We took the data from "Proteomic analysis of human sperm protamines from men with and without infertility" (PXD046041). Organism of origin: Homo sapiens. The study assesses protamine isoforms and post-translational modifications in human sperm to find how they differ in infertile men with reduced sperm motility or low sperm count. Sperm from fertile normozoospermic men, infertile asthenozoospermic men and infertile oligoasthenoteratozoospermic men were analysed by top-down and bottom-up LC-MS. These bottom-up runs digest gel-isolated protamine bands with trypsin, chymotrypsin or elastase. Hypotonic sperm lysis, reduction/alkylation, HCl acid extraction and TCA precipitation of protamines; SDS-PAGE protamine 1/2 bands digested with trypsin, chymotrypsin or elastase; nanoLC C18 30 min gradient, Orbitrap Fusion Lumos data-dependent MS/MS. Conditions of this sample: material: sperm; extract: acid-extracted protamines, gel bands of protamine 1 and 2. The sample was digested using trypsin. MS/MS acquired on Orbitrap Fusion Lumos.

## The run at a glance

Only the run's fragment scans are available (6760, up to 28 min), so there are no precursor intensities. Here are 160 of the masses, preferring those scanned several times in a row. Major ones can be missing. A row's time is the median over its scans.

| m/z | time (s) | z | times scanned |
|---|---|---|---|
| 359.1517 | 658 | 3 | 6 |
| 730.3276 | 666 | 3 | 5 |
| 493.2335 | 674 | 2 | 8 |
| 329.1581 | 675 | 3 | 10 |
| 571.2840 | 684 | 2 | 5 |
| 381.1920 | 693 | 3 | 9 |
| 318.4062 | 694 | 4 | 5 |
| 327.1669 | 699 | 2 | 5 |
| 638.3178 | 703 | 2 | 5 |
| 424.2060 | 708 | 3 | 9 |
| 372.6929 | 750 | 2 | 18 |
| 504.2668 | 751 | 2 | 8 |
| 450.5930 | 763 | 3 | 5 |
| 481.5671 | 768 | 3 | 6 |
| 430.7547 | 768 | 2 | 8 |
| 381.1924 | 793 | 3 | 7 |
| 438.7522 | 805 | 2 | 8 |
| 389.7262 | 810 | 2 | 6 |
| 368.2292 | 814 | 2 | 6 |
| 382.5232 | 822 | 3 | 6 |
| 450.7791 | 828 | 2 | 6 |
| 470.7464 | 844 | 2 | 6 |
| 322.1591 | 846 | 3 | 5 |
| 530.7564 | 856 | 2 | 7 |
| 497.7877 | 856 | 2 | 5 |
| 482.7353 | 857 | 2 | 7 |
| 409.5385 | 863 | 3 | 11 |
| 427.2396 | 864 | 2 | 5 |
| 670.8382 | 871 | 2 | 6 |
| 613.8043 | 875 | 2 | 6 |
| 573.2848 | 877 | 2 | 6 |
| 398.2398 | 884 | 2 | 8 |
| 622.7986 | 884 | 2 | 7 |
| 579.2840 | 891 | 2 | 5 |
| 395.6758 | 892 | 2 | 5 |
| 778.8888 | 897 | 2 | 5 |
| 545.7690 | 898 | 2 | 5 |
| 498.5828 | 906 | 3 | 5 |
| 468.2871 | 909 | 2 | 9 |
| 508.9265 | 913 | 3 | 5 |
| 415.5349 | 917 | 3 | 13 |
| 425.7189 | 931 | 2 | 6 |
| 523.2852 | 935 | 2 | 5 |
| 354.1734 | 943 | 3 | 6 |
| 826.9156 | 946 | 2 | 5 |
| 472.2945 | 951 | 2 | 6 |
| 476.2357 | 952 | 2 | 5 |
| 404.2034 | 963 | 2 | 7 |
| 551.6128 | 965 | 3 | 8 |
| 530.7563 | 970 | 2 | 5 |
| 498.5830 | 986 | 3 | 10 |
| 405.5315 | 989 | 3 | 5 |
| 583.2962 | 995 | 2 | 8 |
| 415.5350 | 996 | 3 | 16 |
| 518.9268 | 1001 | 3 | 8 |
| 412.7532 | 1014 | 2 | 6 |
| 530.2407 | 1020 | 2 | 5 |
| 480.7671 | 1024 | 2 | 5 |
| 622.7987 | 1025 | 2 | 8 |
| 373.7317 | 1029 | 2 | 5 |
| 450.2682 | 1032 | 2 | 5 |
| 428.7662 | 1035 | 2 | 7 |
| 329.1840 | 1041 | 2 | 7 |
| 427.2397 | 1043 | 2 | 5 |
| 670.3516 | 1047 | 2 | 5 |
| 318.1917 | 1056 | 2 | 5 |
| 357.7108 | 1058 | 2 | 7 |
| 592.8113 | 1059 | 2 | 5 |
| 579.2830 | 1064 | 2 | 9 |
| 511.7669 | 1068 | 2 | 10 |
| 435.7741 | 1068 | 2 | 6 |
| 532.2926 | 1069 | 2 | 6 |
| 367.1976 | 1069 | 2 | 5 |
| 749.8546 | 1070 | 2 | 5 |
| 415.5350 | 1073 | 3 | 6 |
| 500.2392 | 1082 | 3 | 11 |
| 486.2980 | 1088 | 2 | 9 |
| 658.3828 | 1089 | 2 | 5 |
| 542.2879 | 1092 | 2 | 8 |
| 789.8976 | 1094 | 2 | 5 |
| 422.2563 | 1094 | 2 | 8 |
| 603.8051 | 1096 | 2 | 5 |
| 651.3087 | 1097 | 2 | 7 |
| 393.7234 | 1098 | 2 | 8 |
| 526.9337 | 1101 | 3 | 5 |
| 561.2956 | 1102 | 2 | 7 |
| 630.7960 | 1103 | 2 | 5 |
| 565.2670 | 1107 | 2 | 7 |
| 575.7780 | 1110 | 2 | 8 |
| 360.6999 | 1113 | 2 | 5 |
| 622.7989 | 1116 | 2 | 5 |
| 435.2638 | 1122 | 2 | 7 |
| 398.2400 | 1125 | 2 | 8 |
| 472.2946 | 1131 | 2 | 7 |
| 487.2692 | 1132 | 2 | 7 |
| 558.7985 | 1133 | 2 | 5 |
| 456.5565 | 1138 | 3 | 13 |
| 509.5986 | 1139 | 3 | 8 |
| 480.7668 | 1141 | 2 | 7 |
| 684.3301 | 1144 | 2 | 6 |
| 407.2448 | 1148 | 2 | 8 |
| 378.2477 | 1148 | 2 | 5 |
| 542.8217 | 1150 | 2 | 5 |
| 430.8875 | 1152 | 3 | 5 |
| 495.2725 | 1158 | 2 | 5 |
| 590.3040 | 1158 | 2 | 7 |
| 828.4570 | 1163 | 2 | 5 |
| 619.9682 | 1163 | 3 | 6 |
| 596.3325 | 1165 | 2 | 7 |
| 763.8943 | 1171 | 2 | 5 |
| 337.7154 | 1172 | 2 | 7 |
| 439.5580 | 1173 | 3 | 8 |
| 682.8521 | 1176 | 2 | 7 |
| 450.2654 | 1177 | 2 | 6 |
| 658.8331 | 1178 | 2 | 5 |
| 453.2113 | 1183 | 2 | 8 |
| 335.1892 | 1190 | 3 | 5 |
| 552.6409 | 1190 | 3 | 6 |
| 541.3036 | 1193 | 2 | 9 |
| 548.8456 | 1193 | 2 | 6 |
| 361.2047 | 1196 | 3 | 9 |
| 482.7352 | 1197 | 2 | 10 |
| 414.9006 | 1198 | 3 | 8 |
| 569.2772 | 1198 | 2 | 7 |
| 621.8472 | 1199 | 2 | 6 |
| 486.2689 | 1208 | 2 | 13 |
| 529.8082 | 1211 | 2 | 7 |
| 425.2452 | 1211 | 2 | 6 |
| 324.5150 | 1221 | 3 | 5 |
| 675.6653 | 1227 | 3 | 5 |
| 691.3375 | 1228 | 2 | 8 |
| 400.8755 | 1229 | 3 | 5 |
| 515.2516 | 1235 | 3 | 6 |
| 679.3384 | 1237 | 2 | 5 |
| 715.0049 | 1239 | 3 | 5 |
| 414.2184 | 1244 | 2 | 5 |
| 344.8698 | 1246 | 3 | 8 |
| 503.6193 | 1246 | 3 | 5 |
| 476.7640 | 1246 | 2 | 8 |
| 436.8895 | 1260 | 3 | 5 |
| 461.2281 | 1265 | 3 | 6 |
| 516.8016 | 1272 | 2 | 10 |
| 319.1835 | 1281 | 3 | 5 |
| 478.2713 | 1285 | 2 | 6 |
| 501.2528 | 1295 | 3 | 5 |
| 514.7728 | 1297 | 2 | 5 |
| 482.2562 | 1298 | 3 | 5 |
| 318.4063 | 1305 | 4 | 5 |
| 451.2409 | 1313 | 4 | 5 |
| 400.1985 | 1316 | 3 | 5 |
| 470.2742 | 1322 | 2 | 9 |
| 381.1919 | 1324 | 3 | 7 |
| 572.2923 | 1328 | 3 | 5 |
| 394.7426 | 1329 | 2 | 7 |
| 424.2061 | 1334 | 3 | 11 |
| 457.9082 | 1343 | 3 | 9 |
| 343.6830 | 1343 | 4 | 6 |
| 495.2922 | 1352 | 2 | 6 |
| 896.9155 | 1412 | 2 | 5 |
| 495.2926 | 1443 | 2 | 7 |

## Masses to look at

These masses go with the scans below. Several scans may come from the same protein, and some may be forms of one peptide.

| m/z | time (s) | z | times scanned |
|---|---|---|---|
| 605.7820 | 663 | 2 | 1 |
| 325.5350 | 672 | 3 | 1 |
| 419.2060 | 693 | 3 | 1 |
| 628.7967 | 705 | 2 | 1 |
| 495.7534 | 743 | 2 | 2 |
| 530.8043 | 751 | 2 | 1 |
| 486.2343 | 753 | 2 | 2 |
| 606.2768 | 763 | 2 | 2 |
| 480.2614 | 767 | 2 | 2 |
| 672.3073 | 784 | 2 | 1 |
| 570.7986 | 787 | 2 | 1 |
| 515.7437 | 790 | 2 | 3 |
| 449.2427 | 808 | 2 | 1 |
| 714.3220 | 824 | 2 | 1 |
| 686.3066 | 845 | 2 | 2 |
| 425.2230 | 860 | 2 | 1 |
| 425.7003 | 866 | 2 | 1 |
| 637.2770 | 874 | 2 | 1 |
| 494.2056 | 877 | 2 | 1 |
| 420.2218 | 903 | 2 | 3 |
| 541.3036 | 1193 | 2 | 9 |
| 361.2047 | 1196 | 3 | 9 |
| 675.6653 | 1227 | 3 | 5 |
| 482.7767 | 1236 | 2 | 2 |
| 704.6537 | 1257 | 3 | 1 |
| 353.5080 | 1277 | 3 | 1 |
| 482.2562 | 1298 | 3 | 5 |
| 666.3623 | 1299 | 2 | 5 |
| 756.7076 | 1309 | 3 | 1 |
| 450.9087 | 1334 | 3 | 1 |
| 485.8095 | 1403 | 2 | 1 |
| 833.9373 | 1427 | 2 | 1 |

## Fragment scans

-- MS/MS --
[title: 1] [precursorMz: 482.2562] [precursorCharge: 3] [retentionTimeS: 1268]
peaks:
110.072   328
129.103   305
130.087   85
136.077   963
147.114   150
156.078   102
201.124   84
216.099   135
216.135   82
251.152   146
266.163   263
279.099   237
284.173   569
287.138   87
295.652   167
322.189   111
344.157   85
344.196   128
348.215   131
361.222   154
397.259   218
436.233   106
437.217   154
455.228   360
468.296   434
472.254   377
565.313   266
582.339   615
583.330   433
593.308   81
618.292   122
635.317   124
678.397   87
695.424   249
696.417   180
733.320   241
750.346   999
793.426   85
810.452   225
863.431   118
Fragment assignments: 110.072: immonium H, 129.103: y1-H2O, 130.087: y1-NH3, 136.077: immonium Y, 147.114: y1, 216.099: SQ internal, 216.135: b2, 251.152: LH internal, 266.163: y2-H2O, 279.099: YD internal, 284.173: y2, 322.189: ALH internal, 344.157: SQQ internal, 344.196: b3, 348.215: y6++, 397.259: y3, 436.233: NALH internal, 455.228: b4-NH3, 468.296: y4, 472.254: b4, 565.313: y5-NH3, 582.339: y5, 618.292: b5-NH3, 635.317: b5, 678.397: y6-NH3, 695.424: y6, 733.320: b6-NH3, 750.346: b6, 793.426: y7-NH3, 810.452: y7, 863.431: b7
Candidate peptides:
  KSQQYDLNALHK | 99%

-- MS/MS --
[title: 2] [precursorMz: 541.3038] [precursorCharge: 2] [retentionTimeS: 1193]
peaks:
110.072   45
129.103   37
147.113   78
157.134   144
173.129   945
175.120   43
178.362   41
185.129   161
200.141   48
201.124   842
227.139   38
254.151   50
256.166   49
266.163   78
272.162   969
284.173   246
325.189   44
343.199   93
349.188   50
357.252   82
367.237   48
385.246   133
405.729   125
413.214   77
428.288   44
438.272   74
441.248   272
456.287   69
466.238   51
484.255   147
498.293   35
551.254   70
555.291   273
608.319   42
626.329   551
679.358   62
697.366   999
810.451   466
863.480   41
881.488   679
Fragment assignments: 110.072: immonium H, 129.103: y1-H2O, 147.113: y1, 157.134: LA-CO internal, 173.129: a2, 185.129: LA internal, 201.124: b2, 254.151: b3-H2O, 256.166: ALA internal, 266.163: y2-H2O, 272.162: b3, 284.173: y2, 349.188: y7++, 357.252: a4, 367.237: b4-H2O, 385.246: b4, 405.729: y8++, 413.214: y3, 428.288: a5, 438.272: b5-H2O, 441.248: y9++, 456.287: b5, 466.238: y4-H2O, 484.255: y4, 555.291: y5, 608.319: y6-H2O, 626.329: y6, 679.358: y7-H2O, 697.366: y7, 810.451: y8, 863.480: y9-H2O, 881.488: y9
Candidate peptides:
  SLALAAAAEHK | 99%

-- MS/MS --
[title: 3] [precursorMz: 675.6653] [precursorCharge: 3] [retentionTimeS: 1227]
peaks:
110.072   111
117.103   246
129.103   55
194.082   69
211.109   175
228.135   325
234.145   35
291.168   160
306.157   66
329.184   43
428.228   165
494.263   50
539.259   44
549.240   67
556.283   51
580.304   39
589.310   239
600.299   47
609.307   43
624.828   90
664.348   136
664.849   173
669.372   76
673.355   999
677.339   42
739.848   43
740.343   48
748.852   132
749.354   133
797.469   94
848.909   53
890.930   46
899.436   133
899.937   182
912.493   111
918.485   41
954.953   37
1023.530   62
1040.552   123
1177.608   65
Fragment assignments: 110.072: immonium H, 129.103: y1-H2O, 211.109: b2-NH3, 228.135: b2, 234.145: y2, 291.168: y3, 306.157: PAH internal, 329.184: b3, 428.228: y4, 539.259: y5-NH3, 549.240: PAHQD internal, 556.283: y5, 580.304: y10-H2O++, 589.310: y10++, 624.828: y11++, 664.348: y12-H2O++, 664.849: y12-H2O++ isotope, 669.372: y6, 673.355: y12++, 677.339: PAHQDK internal, 739.848: y13-H2O++, 740.343: y13-NH3++, 748.852: y13++, 749.354: y13++ isotope, 797.469: y7, 848.909: y15++, 890.930: y16-NH3++, 899.436: y16++, 899.937: y16++ isotope, 912.493: y8, 954.953: y17-NH3++, 1023.530: y9-NH3, 1040.552: y9, 1177.608: y10
Candidate peptides:
  VQTSLC(triox)PAHQDKLQHGSK | 90%

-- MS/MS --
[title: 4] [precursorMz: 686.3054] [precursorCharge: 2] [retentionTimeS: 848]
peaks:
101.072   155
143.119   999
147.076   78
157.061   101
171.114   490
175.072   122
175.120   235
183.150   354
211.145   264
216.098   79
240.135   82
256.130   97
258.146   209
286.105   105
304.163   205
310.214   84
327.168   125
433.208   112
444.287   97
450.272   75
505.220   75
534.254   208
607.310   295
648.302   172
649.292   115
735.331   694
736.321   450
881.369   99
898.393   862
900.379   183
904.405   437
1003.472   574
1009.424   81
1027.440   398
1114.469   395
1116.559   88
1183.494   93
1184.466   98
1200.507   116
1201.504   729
Fragment assignments: 143.119: a2, 147.076: SS-CO internal, 157.061: SS-H2O internal, 171.114: b2, 175.072: SS internal, 175.120: y1, 216.098: NT internal, 240.135: b3-H2O, 258.146: b3, 304.163: y2, 327.168: b4-H2O, 433.208: y3, 505.220: y8-H2O++, 534.254: y4, 648.302: y5, 735.331: y6, 881.369: y7-NH3, 898.393: y7, 1009.424: y8-H2O, 1027.440: y8, 1114.469: y9, 1183.494: y10-H2O, 1184.466: y10-NH3, 1201.504: y10
Candidate peptides:
  GISSQ(deam)YSNTEER | 99%

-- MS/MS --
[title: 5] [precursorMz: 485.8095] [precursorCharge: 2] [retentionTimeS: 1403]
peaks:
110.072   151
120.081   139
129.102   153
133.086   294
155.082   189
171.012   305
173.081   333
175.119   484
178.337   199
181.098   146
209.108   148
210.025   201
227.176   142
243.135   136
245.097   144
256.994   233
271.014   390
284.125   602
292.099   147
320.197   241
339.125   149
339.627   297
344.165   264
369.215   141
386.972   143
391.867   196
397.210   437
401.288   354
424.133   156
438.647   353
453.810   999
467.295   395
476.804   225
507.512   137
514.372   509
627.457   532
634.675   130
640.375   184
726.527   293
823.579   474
Fragment assignments: 175.119: y1, 181.098: b2-CH4SO, 245.097: b2, 344.165: b3, 401.288: y3, 453.810: precursor-CH4SO++, 476.804: precursor-H2O++, 514.372: y4, 627.457: y5, 726.527: y6, 823.579: y7
Candidate peptides:
  M(ox)PVLLLLR | 99%

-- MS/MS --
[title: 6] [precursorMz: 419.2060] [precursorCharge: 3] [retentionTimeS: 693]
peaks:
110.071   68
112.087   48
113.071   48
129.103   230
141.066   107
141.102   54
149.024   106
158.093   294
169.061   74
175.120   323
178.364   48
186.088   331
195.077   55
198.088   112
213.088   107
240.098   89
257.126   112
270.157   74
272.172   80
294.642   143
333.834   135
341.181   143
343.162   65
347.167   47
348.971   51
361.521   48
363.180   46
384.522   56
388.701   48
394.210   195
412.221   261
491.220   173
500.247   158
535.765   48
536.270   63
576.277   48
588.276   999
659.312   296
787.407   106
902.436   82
Fragment assignments: 112.087: immonium R-NH3, 158.093: a2, 169.061: b2-NH3, 175.120: y1, 186.088: b2, 213.088: PD internal, 240.098: b3-NH3, 257.126: b3, 294.642: y6++, 333.834: y10+++, 341.181: PDK internal, 347.167: y3, 394.210: y8++, 412.221: APDK internal, 491.220: y5, 500.247: y10++, 535.765: y11++, 536.270: y11++ isotope, 588.276: y6, 659.312: y7, 787.407: y8, 902.436: y9
Candidate peptides:
  NAAPDKAPGSGDR | 99%

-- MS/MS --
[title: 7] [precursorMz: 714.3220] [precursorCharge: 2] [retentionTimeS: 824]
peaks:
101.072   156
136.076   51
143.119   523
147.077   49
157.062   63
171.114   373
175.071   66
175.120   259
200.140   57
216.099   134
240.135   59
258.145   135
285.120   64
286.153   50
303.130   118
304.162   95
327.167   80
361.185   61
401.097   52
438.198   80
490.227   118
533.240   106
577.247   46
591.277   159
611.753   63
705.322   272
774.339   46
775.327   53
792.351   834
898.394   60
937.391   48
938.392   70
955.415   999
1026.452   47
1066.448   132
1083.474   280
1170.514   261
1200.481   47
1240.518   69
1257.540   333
Relative to scan 4, this peptide measures about 56.03 Da heavier. The peaks in common include scan 4's b2, b3, y1 and y2. Moved by the same mass: scan 4's y8 to 1083.474, y9 to 1170.514, y10 to 1257.540.
Fragment assignments: 101.072: immonium Q, 136.076: immonium Y, 143.119: a2, 147.077: SS-CO internal, 157.062: SS-H2O internal, 171.114: b2, 175.071: SS internal, 175.120: y1, 216.099: SQ internal, 240.135: b3-H2O, 258.145: b3, 285.120: SSQ-H2O internal, 286.153: y2-H2O, 303.130: SSQ internal, 304.162: y2, 327.167: b4-H2O, 490.227: y3, 533.240: y8-H2O++, 577.247: y9-NH3++, 591.277: y4, 705.322: y5, 774.339: y6-H2O, 775.327: y6-NH3, 792.351: y6, 938.392: y7-NH3, 955.415: y7, 1066.448: y8-NH3, 1083.474: y8, 1170.514: y9, 1240.518: y10-NH3, 1257.540: y10
Candidate peptides:
  GISSQYSNTE(cam)ER | 50%
  GISSQYSNTEE(cam)R | 25%
  something else | 25%
The peaks do not settle the modification site.

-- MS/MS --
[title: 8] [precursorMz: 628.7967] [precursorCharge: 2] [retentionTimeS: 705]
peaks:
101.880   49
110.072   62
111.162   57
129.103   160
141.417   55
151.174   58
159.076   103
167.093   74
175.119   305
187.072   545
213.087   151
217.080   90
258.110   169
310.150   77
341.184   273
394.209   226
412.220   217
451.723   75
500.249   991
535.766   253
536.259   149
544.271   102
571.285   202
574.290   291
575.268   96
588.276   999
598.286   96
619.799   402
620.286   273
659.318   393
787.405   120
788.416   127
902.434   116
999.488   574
Against scan 6, the neutral mass is about 0.98 Da heavier. Recurring here: scan 6's y1, y6, y7, y8, y8++, y9, y10++ and y11++. Shifted by that mass: that scan's b2 to 187.072, b3 to 258.110.
Fragment assignments: 159.076: a2, 175.119: y1, 187.072: b2, 213.087: PD internal, 258.110: b3, 341.184: PDK internal, 394.209: y8++, 412.220: APDK internal, 451.723: y9++, 500.249: y10++, 535.766: y11++, 571.285: y12++, 588.276: y6, 598.286: b6, 619.799: precursor-H2O++, 620.286: precursor-NH3++, 659.318: y7, 787.405: y8, 902.434: y9, 999.488: y10
Candidate peptides:
  N(deam)AAPDKAPGSGDR | 99%

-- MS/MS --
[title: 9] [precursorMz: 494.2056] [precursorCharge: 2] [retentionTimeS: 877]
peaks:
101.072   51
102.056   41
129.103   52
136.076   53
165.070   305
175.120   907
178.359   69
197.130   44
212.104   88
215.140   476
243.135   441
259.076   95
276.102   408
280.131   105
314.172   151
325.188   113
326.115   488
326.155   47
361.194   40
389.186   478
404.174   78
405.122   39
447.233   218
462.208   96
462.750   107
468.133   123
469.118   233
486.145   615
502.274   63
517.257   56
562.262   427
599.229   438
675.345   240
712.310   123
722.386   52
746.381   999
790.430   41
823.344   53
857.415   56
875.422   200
Fragment assignments: 101.072: immonium Q, 175.120: y1, 212.104: b2-CH4SO, 259.076: b2-NH3, 276.102: b2, 325.188: b3-CH4SO, 326.115: y2, 361.194: a3, 389.186: b3, 462.208: precursor-CH4SO++, 468.133: y3-H2O, 469.118: y3-NH3, 486.145: y3, 502.274: b4, 599.229: y4, 712.310: y5, 823.344: y6-NH3
Candidate peptides:
  M(ox)QIIC(cam)C(triox)R | 90%

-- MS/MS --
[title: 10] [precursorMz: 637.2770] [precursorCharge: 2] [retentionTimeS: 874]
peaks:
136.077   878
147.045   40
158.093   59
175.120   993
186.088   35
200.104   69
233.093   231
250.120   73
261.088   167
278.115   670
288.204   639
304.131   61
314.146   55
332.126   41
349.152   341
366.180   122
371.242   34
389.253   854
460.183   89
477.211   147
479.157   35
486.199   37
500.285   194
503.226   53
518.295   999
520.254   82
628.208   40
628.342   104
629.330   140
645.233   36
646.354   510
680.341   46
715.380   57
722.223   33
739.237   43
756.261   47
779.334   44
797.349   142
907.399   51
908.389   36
Fragment assignments: 136.077: immonium Y, 158.093: y1-NH3, 175.120: y1, 186.088: NA internal, 200.104: AQ internal, 250.120: a2, 261.088: b2-NH3, 278.115: b2, 288.204: y2, 314.146: NAQ internal, 332.126: b3-NH3, 349.152: b3, 371.242: y3-H2O, 389.253: y3, 460.183: b4-NH3, 477.211: b4, 479.157: AQC(triox)Q internal, 500.285: y4-H2O, 518.295: y4, 628.208: b5, 628.342: y5-H2O, 629.330: y5-NH3, 646.354: y5, 739.237: b6-NH3, 756.261: b6, 779.334: y6-H2O, 797.349: y6, 907.399: y7-H2O, 908.389: y7-NH3
Candidate peptides:
  YNAQC(triox)QETIR | 90%

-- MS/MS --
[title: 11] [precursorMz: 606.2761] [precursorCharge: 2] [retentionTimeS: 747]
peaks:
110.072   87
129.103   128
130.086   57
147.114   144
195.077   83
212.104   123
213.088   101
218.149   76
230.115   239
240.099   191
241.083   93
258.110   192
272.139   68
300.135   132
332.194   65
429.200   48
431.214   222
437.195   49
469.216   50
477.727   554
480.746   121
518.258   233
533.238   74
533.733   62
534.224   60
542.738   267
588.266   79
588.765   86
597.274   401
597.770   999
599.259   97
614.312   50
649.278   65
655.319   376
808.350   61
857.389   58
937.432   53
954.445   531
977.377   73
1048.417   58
Fragment assignments: 110.072: immonium H, 129.103: y1-H2O, 130.086: y1-NH3, 147.114: y1, 218.149: y2, 230.115: a2, 240.099: b2-H2O, 241.083: b2-NH3, 258.110: b2, 272.139: PW(ox)-CO internal, 300.135: PW(ox) internal, 332.194: y3, 429.200: y7++, 437.195: PW(ox)H internal, 469.216: y8-NH3++, 477.727: y8++, 518.258: y5, 533.238: y9-H2O++, 533.733: y9-NH3++, 597.274: precursor-H2O++, 597.770: precursor-NH3++, 655.319: y6, 857.389: y7, 954.445: y8, 977.377: b8-NH3, 1048.417: b9-NH3
Candidate peptides:
  QEPW(ox)HGENAK | 75%
  something else | 25%

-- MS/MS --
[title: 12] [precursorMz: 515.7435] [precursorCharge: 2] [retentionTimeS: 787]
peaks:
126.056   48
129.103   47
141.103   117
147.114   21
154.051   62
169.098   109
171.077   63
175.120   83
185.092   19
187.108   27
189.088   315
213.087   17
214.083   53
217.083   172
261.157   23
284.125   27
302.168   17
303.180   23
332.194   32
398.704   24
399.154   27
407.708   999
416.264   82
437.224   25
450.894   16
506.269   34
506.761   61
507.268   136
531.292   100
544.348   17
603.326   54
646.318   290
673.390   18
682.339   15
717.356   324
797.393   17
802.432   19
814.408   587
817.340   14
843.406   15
Fragment assignments: 141.103: PA-CO internal, 169.098: PA internal, 175.120: y1, 189.088: a2, 217.083: b2, 284.125: PAD internal, 303.180: y2, 398.704: y7-H2O++, 399.154: PADD internal, 407.708: y7++, 416.264: y3, 531.292: y4, 646.318: y5, 717.356: y6, 814.408: y7
Candidate peptides:
  SEPADDLQR | 99%

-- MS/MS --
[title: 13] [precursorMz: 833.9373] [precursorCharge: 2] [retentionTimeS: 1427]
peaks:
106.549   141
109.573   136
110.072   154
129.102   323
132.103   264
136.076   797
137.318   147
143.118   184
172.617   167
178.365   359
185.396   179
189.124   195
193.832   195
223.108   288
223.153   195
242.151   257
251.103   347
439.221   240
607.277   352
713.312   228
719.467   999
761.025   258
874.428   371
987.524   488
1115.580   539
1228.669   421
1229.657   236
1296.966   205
Fragment assignments: 132.103: y1, 136.076: immonium Y, 189.124: y2, 223.108: YS-CO internal, 242.151: GIA internal, 251.103: YS internal, 439.221: y4, 607.277: b5, 874.428: b8, 987.524: b9, 1115.580: b11, 1228.669: b12
Candidate peptides:
  KYEADPIGIAGLYSGI | 90%

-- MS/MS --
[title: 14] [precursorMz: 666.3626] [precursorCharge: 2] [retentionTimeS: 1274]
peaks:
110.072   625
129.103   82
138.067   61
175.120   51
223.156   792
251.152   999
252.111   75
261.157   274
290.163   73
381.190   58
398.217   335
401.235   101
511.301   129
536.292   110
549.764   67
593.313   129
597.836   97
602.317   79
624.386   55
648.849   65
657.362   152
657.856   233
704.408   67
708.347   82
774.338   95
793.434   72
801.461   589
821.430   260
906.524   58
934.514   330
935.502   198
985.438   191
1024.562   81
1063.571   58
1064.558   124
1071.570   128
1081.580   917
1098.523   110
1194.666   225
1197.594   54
Fragment assignments: 110.072: immonium H, 129.103: y1-H2O, 223.156: a2, 251.152: b2, 252.111: HN internal, 261.157: y2, 290.163: b3-H2O, 381.190: y3-NH3, 398.217: y3, 511.301: y4, 536.292: b10++, 593.313: b11++, 597.836: y11++, 624.386: y5, 657.362: precursor-H2O++, 657.856: precursor-NH3++, 708.347: b7, 793.434: a8, 821.430: b8, 906.524: a9, 934.514: b9, 1024.562: y9, 1063.571: y10-H2O, 1064.558: y10-NH3, 1071.570: b10, 1081.580: y10, 1194.666: y11
Candidate peptides:
  HLGGSQQLLHNK | 99%

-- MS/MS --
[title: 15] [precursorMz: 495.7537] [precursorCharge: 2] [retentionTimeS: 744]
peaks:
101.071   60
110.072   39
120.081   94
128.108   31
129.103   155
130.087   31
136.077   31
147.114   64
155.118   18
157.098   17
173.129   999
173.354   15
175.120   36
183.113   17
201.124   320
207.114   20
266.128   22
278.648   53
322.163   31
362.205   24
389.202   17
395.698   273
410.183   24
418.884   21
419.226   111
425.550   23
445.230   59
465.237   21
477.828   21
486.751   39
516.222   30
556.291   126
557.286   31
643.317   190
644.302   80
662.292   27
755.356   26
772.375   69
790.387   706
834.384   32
Fragment assignments: 101.071: immonium Q, 110.072: immonium H, 120.081: immonium F, 129.103: y1-H2O, 130.087: y1-NH3, 147.114: y1, 173.129: a2, 183.113: b2-H2O, 201.124: b2, 278.648: y5++, 322.163: y6++, 362.205: y3, 395.698: y7++, 410.183: HGSQ internal, 419.226: y4, 445.230: y8++, 486.751: precursor-H2O++, 556.291: y5, 643.317: y6, 772.375: y7-H2O, 790.387: y7
Candidate peptides:
  TVFSHGSQK | 99%

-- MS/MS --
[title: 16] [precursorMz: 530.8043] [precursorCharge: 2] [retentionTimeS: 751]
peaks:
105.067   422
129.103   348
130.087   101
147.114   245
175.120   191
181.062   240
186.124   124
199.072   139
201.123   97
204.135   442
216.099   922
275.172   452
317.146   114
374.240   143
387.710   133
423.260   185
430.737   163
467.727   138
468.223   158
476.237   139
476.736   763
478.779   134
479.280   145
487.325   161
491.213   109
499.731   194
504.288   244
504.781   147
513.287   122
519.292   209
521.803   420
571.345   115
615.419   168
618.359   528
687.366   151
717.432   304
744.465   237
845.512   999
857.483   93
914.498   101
Fragment assignments: 129.103: y1-H2O, 130.087: y1-NH3, 147.114: y1, 186.124: y2-H2O, 199.072: b2-NH3, 204.135: y2, 216.099: b2, 275.172: y3, 317.146: b3, 374.240: y4, 423.260: y8++, 478.779: y9-NH3++, 479.280: y9-NH3++ isotope, 487.325: y5, 521.803: precursor-H2O++, 615.419: y6, 687.366: b6, 744.465: y7, 845.512: y8, 857.483: b8, 914.498: b9
Candidate peptides:
  SQTEKLVAGK | 99%

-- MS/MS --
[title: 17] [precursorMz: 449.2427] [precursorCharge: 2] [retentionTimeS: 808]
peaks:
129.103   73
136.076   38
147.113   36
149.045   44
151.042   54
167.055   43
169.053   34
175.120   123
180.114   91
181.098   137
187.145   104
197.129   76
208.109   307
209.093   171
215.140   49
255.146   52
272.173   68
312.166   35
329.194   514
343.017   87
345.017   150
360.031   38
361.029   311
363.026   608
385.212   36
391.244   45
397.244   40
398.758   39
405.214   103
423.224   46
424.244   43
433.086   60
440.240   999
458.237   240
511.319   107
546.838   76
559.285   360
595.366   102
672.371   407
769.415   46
Fragment assignments: 175.120: y1, 187.145: LT-CO internal, 197.129: LT-H2O internal, 208.109: b2-H2O, 209.093: b2-NH3, 215.140: LT internal, 255.146: y2-NH3, 272.173: y2, 312.166: y3-NH3, 329.194: y3, 385.212: y7++, 423.224: b4-NH3, 440.240: precursor-H2O++, 458.237: y4, 559.285: y5, 672.371: y6, 769.415: y7
Candidate peptides:
  QPLTEGPR | 99%

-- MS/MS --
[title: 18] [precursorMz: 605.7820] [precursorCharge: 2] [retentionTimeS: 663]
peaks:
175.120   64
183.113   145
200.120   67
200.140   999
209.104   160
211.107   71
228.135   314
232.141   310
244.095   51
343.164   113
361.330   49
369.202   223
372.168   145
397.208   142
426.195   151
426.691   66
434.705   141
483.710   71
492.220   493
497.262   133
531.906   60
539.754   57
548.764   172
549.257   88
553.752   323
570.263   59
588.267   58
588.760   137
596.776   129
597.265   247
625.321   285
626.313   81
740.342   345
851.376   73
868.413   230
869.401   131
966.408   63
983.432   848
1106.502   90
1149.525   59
Fragment assignments: 175.120: y1, 200.140: a2, 211.107: b2-NH3, 228.135: b2, 232.141: y2, 244.095: N(deam)Q internal, 343.164: b3, 369.202: y3, 426.195: y7-NH3++, 434.705: y7++, 483.710: y8-NH3++, 492.220: y8++, 497.262: y4, 539.754: y9-H2O++, 548.764: y9++, 596.776: precursor-H2O++, 597.265: precursor-NH3++, 625.321: y5, 740.342: y6, 851.376: y7-NH3, 868.413: y7, 966.408: y8-NH3, 983.432: y8
Candidate peptides:
  NLN(deam)QDQQHGR | 99%

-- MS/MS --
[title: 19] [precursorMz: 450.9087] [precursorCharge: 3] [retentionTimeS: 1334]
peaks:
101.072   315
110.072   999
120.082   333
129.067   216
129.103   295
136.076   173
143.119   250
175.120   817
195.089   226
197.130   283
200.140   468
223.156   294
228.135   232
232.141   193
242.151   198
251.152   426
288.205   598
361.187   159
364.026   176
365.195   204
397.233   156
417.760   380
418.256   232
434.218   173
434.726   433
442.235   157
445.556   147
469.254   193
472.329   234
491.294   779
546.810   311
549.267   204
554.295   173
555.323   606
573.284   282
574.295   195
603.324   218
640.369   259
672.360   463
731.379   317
Fragment assignments: 101.072: a1, 110.072: immonium H, 175.120: y1, 232.141: y2, 361.187: y3, 365.195: LHN internal, 434.726: y7++, 603.324: b5-NH3, 731.379: y6
Candidate peptides:
  QQLLHNKQEGR | 90%

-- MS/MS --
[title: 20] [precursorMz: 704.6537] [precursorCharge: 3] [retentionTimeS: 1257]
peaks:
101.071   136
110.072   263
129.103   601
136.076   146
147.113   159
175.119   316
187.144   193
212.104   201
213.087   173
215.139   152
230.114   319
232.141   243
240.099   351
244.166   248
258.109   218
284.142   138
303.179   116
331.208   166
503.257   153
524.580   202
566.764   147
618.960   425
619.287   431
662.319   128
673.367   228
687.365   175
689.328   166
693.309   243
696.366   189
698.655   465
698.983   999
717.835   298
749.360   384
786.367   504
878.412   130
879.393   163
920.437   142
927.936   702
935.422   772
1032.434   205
Fragment assignments: 101.071: a1, 110.072: immonium H, 175.119: y1, 230.114: a2, 240.099: b2-H2O, 258.109: b2, 284.142: PW internal, 618.960: y17+++, 662.319: y6, 689.328: y13++, 698.655: precursor-H2O+++, 698.983: precursor-NH3+++, 717.835: y14++, 749.360: y7, 786.367: y15++, 878.412: y8, 879.393: y16++, 927.936: y17++, 935.422: y9, 1032.434: b9-NH3
Candidate peptides:
  QEPWHGENAKGESGQSTNR | 99%

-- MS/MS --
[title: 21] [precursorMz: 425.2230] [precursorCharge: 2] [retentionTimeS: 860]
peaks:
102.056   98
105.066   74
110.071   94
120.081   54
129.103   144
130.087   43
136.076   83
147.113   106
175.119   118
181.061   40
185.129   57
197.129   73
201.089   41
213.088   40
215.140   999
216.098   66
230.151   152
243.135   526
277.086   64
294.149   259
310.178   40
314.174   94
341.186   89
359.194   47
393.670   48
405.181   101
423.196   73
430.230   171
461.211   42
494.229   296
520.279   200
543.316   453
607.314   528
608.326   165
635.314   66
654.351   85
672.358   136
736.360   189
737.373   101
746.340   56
Fragment assignments: 102.056: immonium E, 129.103: y1-H2O, 130.087: y1-NH3, 147.113: y1, 185.129: LA internal, 201.089: AE internal, 215.140: a2, 230.151: y2-CH4SO, 243.135: b2, 277.086: EM(ox) internal, 294.149: y2, 314.174: ELA internal, 359.194: y3-CH4SO, 405.181: y3-H2O, 423.196: y3, 430.230: y4-CH4SO, 461.211: LAEM(ox) internal, 494.229: y4, 543.316: y5-CH4SO, 607.314: y5, 672.358: y6-CH4SO, 736.360: y6
Candidate peptides:
  LELAEM(ox)K | 98%

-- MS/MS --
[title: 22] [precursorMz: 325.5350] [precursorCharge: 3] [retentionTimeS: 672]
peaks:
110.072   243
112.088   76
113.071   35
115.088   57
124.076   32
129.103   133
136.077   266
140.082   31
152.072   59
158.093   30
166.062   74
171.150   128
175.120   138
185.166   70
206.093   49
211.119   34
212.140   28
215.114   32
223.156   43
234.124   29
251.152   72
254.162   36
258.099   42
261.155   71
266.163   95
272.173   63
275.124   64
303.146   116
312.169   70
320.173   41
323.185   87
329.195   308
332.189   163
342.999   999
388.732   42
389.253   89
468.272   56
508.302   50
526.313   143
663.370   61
Fragment assignments: 110.072: immonium H, 129.103: y1-H2O, 171.150: a2, 261.155: y3, 323.185: HKG internal, 332.189: y6++, 388.732: y7++, 389.253: y4, 526.313: y5, 663.370: y6
Candidate peptides:
  VVIHHKGGK | 99%

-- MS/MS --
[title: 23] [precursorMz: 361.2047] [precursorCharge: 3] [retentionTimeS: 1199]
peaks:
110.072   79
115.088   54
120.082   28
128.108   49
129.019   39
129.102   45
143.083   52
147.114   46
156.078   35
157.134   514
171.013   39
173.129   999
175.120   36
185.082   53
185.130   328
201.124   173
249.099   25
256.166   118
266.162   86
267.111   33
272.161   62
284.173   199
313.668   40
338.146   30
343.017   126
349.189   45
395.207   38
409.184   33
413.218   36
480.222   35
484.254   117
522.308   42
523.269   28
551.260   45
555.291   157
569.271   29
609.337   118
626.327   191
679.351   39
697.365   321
The same neutral mass as scan 2, at another charge and at about the same time. The peaks in common include that scan's y1, y2, y3, y4, y5, y6, y7 and y7++.
Fragment assignments: 110.072: immonium H, 115.088: AA-CO internal, 129.102: y1-H2O, 143.083: AA internal, 147.114: y1, 157.134: LA-CO internal, 173.129: a2, 185.130: LA internal, 201.124: b2, 249.099: EH-H2O internal, 256.166: ALA internal, 266.162: y2-H2O, 267.111: EH internal, 272.161: b3, 284.173: y2, 313.668: y6++, 338.146: AEH internal, 349.189: y7++, 395.207: y3-H2O, 409.184: AAEH internal, 413.218: y3, 484.254: y4, 555.291: y5, 626.327: y6, 679.351: y7-H2O, 697.365: y7
Candidate peptides:
  SLALAAAAEHK | 99%

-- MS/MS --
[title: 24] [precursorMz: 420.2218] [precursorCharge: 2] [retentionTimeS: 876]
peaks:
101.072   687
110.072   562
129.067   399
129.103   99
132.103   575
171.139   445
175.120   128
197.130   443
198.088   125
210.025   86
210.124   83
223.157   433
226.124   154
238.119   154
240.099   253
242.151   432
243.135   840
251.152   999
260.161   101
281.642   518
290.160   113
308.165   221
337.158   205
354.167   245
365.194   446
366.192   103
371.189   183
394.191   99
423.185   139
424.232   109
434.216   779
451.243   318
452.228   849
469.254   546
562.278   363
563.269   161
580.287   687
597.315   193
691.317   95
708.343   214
Against scan 14, the neutral mass is about 492.28 Da lighter. Shared peaks include that scan's b2 and b7. Shifted by that mass: scan 14's y5 to 132.103 (y1 here).
Fragment assignments: 101.072: immonium Q, 110.072: immonium H, 132.103: y1, 223.157: a2, 242.151: y2-H2O, 243.135: y2-NH3, 251.152: b2, 260.161: y2, 281.642: b6-H2O++, 290.160: b3-H2O, 365.194: b4, 424.232: a5, 434.216: b5-H2O, 452.228: b5, 562.278: b6-H2O, 580.287: b6, 691.317: b7-NH3, 708.343: b7
Candidate peptides:
  HLGGSQQL | 99%

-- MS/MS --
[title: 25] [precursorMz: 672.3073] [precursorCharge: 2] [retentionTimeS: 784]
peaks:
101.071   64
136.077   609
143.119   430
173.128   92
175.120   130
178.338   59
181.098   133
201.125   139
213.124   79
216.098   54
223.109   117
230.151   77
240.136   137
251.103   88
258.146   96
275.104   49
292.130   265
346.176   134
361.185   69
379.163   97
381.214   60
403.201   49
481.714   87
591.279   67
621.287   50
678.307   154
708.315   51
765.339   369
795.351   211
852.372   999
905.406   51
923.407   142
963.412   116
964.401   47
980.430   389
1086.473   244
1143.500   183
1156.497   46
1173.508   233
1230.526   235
Fragment assignments: 101.071: immonium Q, 136.077: immonium Y, 173.128: a2, 175.120: y1, 201.125: b2, 216.098: QS internal, 223.109: SY-CO internal, 251.103: SY internal, 292.130: YQ internal, 346.176: b3-H2O, 361.185: y2, 379.163: SYQ internal, 481.714: y8-H2O++, 591.279: y4, 678.307: y5, 765.339: y6, 852.372: y7, 963.412: y8-NH3, 980.430: y8, 1143.500: y9, 1230.526: y10
Candidate peptides:
  ISYQSSSTEE(cam)R | 70%
  something else | 30%

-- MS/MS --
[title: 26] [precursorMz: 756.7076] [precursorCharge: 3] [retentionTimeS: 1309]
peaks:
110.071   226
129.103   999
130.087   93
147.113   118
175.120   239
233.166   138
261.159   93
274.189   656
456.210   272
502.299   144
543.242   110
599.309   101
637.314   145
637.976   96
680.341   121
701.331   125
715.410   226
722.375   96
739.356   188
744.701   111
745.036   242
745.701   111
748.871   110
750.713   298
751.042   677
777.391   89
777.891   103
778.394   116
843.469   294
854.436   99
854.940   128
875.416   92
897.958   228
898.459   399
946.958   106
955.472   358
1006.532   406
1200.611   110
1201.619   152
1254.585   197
Fragment assignments: 110.071: immonium H, 175.120: y1, 274.189: y2, 456.210: b4-H2O, 502.299: y4, 543.242: b5-H2O, 637.314: y16+++, 715.410: y6, 750.713: precursor-H2O+++, 751.042: precursor-NH3+++, 777.391: y13-NH3++, 777.891: y13-NH3++ isotope, 778.394: y13-NH3++ 2nd isotope, 843.469: y7, 854.436: y14++, 854.940: y14++ isotope, 897.958: y15++, 898.459: y15++ isotope, 946.958: y16-NH3++, 955.472: y16++, 1006.532: y8, 1200.611: y10, 1201.619: y10 isotope
Candidate peptides:
  ETKN(deam)SHQNKGHYQNVVEVR | 70%
  ETKNSHQN(deam)KGHYQNVVEVR | 25%
The peaks do not settle the modification site.

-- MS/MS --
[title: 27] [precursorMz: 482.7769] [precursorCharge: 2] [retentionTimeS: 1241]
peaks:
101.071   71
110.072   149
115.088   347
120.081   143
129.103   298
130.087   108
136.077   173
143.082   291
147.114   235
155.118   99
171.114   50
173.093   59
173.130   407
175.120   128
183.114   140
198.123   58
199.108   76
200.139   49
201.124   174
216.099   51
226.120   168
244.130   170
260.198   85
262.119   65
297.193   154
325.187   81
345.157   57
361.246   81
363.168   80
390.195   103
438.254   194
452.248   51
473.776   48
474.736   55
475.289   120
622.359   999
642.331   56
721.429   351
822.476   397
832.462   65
Fragment assignments: 115.088: a2, 120.081: immonium F, 129.103: y1-H2O, 130.087: y1-NH3, 143.082: b2, 147.114: y1, 173.093: AT internal, 173.130: TV-CO internal, 183.114: TV-H2O internal, 201.124: TV internal, 216.099: NT internal, 226.120: b3-H2O, 244.130: b3, 260.198: y2, 262.119: FN internal, 325.187: b4-H2O, 345.157: FNT-H2O internal, 361.246: y3, 363.168: FNT internal, 438.254: y8-H2O++, 473.776: precursor-H2O++, 475.289: y4, 622.359: y5, 721.429: y6, 822.476: y7
Candidate peptides:
  AATVFNTLK | 99%

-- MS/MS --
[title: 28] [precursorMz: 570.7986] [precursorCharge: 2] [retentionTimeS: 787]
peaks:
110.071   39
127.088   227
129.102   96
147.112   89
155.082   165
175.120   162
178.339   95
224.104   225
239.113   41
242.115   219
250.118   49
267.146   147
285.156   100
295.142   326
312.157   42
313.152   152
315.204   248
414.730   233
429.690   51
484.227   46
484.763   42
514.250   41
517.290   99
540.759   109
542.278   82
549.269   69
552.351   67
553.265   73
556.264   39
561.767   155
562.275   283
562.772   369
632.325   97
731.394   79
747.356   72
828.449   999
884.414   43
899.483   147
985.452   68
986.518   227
Fragment assignments: 127.088: a2, 129.102: y1-H2O, 147.112: y1, 155.082: b2, 224.104: b3-H2O, 242.115: b3, 285.156: a4, 295.142: b4-H2O, 312.157: PVD internal, 313.152: b4, 315.204: y3, 414.730: y8++, 484.763: y10-H2O++, 514.250: PVDTT internal, 517.290: y5, 632.325: y6, 731.394: y7, 828.449: y8, 899.483: y9, 986.518: y10
Candidate peptides:
  GPSAPVDTTPAK | 99%

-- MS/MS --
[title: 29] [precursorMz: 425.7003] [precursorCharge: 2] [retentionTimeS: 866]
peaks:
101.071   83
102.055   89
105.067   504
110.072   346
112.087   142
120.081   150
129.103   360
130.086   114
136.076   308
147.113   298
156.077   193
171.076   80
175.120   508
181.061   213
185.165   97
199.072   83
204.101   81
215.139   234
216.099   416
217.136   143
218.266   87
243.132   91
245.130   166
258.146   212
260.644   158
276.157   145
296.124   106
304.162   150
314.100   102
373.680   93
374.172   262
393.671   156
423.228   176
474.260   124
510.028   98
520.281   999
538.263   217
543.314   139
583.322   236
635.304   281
Fragment assignments: 101.071: immonium Q, 102.055: immonium E, 120.081: immonium F, 129.103: y1-H2O, 130.086: y1-NH3, 147.113: y1, 199.072: b2-NH3, 216.099: b2, 258.146: y2-H2O, 260.644: y4++, 276.157: y2, 314.100: b3-NH3, 374.172: PFE internal, 423.228: y3, 520.281: y4, 635.304: y5
Candidate peptides:
  SQDPFEK | 99%

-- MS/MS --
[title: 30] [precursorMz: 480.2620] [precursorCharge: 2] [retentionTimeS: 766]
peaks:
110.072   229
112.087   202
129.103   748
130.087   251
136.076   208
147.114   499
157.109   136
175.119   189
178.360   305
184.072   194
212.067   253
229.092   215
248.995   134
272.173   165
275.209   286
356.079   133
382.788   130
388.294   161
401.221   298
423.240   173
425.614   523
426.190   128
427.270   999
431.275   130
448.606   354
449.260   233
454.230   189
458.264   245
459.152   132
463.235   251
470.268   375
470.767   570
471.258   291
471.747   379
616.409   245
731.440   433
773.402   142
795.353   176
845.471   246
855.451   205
Fragment assignments: 129.103: y1-H2O, 130.087: y1-NH3, 147.114: y1, 212.067: b2-NH3, 229.092: b2, 275.209: y2, 388.294: y3, 423.240: y7++, 459.152: b4, 471.258: precursor-H2O++, 471.747: precursor-NH3++, 616.409: y5, 731.440: y6, 845.471: y7
Candidate peptides:
  NNDDILKK | 99%

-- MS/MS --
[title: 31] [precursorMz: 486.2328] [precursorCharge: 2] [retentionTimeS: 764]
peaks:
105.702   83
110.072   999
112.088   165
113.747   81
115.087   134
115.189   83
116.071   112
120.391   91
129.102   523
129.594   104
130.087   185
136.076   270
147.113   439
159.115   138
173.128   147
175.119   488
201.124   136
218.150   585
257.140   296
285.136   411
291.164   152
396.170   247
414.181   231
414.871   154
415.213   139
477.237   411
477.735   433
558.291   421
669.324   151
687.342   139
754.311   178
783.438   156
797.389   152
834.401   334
Fragment assignments: 110.072: immonium H, 129.102: y1-H2O, 130.087: y1-NH3, 147.113: y1, 201.124: y2-NH3, 218.150: y2, 257.140: a2, 285.136: b2, 396.170: b3-H2O, 414.181: b3, 558.291: y5, 669.324: y6-H2O, 687.342: y6, 754.311: b6, 834.401: y7
Candidate peptides:
  HFEPQDAK | 99%

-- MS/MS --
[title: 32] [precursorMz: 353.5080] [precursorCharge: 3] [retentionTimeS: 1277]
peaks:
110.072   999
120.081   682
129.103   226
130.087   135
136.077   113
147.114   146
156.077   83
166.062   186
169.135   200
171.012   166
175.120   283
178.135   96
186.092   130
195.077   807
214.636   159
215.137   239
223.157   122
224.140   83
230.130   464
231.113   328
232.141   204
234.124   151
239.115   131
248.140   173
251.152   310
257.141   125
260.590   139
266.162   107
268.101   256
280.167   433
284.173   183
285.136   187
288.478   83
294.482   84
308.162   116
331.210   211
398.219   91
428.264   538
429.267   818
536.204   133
Fragment assignments: 110.072: immonium H, 120.081: immonium F, 129.103: y1-H2O, 130.087: y1-NH3, 147.114: y1, 223.157: a2, 251.152: b2, 266.162: y2-H2O, 284.173: y2, 398.219: b3
Candidate peptides:
  LHFEM(ox)THK | 98%

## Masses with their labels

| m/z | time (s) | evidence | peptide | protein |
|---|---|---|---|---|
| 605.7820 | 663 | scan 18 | NLN(deam)QDQQHGR | SEMG1 |
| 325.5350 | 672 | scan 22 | VVIHHKGGK | SEMG1 |
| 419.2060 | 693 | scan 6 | NAAPDKAPGSGDR | AKAP3 |
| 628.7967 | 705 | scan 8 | N(deam)AAPDKAPGSGDR | AKAP3 |
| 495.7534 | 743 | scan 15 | TVFSHGSQK | AKAP3 |
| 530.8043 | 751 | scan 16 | SQTEKLVAGK | SEMG1 |
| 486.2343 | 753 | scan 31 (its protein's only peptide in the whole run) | HFEPQDAK | UBL4B (rests on one peptide) |
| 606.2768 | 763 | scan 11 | QEPW(ox)HGENAK (uncertain) | SEMG1, if the peptide is right |
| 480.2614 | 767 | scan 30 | NNDDILKK | SPESP1 |
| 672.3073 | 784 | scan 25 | ISYQSSSTEE(cam)R (uncertain) | SEMG1 (or a close relative), if the peptide is right |
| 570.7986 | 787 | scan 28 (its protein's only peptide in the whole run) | GPSAPVDTTPAK | DCDC2C (rests on one peptide) |
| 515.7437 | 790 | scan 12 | SEPADDLQR | FMR1NB |
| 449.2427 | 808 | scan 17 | QPLTEGPR | TP53TG5 |
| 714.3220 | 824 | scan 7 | GISSQYSNTE(cam)ER (uncertain) | SEMG1, if the peptide is right |
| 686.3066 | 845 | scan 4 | GISSQ(deam)YSNTEER | SEMG1 |
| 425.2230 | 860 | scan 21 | LELAEM(ox)K | MYCBP |
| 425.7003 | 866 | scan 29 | SQDPFEK | IL4I1 |
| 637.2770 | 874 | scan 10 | YNAQC(triox)QETIR | MDK |
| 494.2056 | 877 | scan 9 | M(ox)QIIC(cam)C(triox)R | ACRV1 |
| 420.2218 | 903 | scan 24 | HLGGSQQL | SEMG1 (or a close relative) |
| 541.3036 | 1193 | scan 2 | SLALAAAAEHK | SPESP1 |
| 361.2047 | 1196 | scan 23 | SLALAAAAEHK | SPESP1 |
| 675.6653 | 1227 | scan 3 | VQTSLC(triox)PAHQDKLQHGSK | SEMG1 |
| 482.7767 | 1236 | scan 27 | AATVFNTLK | SPESP1 |
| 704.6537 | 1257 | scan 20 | QEPWHGENAKGESGQSTNR | SEMG1 |
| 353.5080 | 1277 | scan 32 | LHFEM(ox)THK | AKAP3 |
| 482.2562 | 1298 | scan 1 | KSQQYDLNALHK | SEMG1 (or a close relative) |
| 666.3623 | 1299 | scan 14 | HLGGSQQLLHNK | SEMG1 |
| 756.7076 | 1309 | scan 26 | ETKN(deam)SHQNKGHYQNVVEVR (site uncertain) | SEMG1 |
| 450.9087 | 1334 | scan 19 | QQLLHNKQEGR | SEMG1 |
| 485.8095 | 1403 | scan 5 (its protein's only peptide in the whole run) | M(ox)PVLLLLR | C20orf144 (rests on one peptide) |
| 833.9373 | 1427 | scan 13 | KYEADPIGIAGLYSGI | RNASE13 |

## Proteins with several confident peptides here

- Scans 1, 3, 4, 14, 16, 18, 19, 20, 22, 24 and 26: 11 peptides of Semenogelin-1 (SEMG1, P04279). These scans cover residues 81-92, 99-114, 126-134, 154-165, 209-227, 234-251, 272-281, 376-385 and 395-413 of its 462 residues. 2 of the peptides could also come from a close relative. Scans 7, 11 and 25 may belong here too.
- Scans 2, 23, 27 and 30: 3 peptides of Sperm equatorial segment protein 1 (SPESP1, Q6UW49). These scans cover residues 222-229, 264-274 and 327-335 of its 350 residues.
- Scans 6, 8, 15 and 32: 3 peptides of A-kinase anchor protein 3 (AKAP3, O75969). These scans cover residues 97-104, 189-201 and 361-369 of its 853 residues.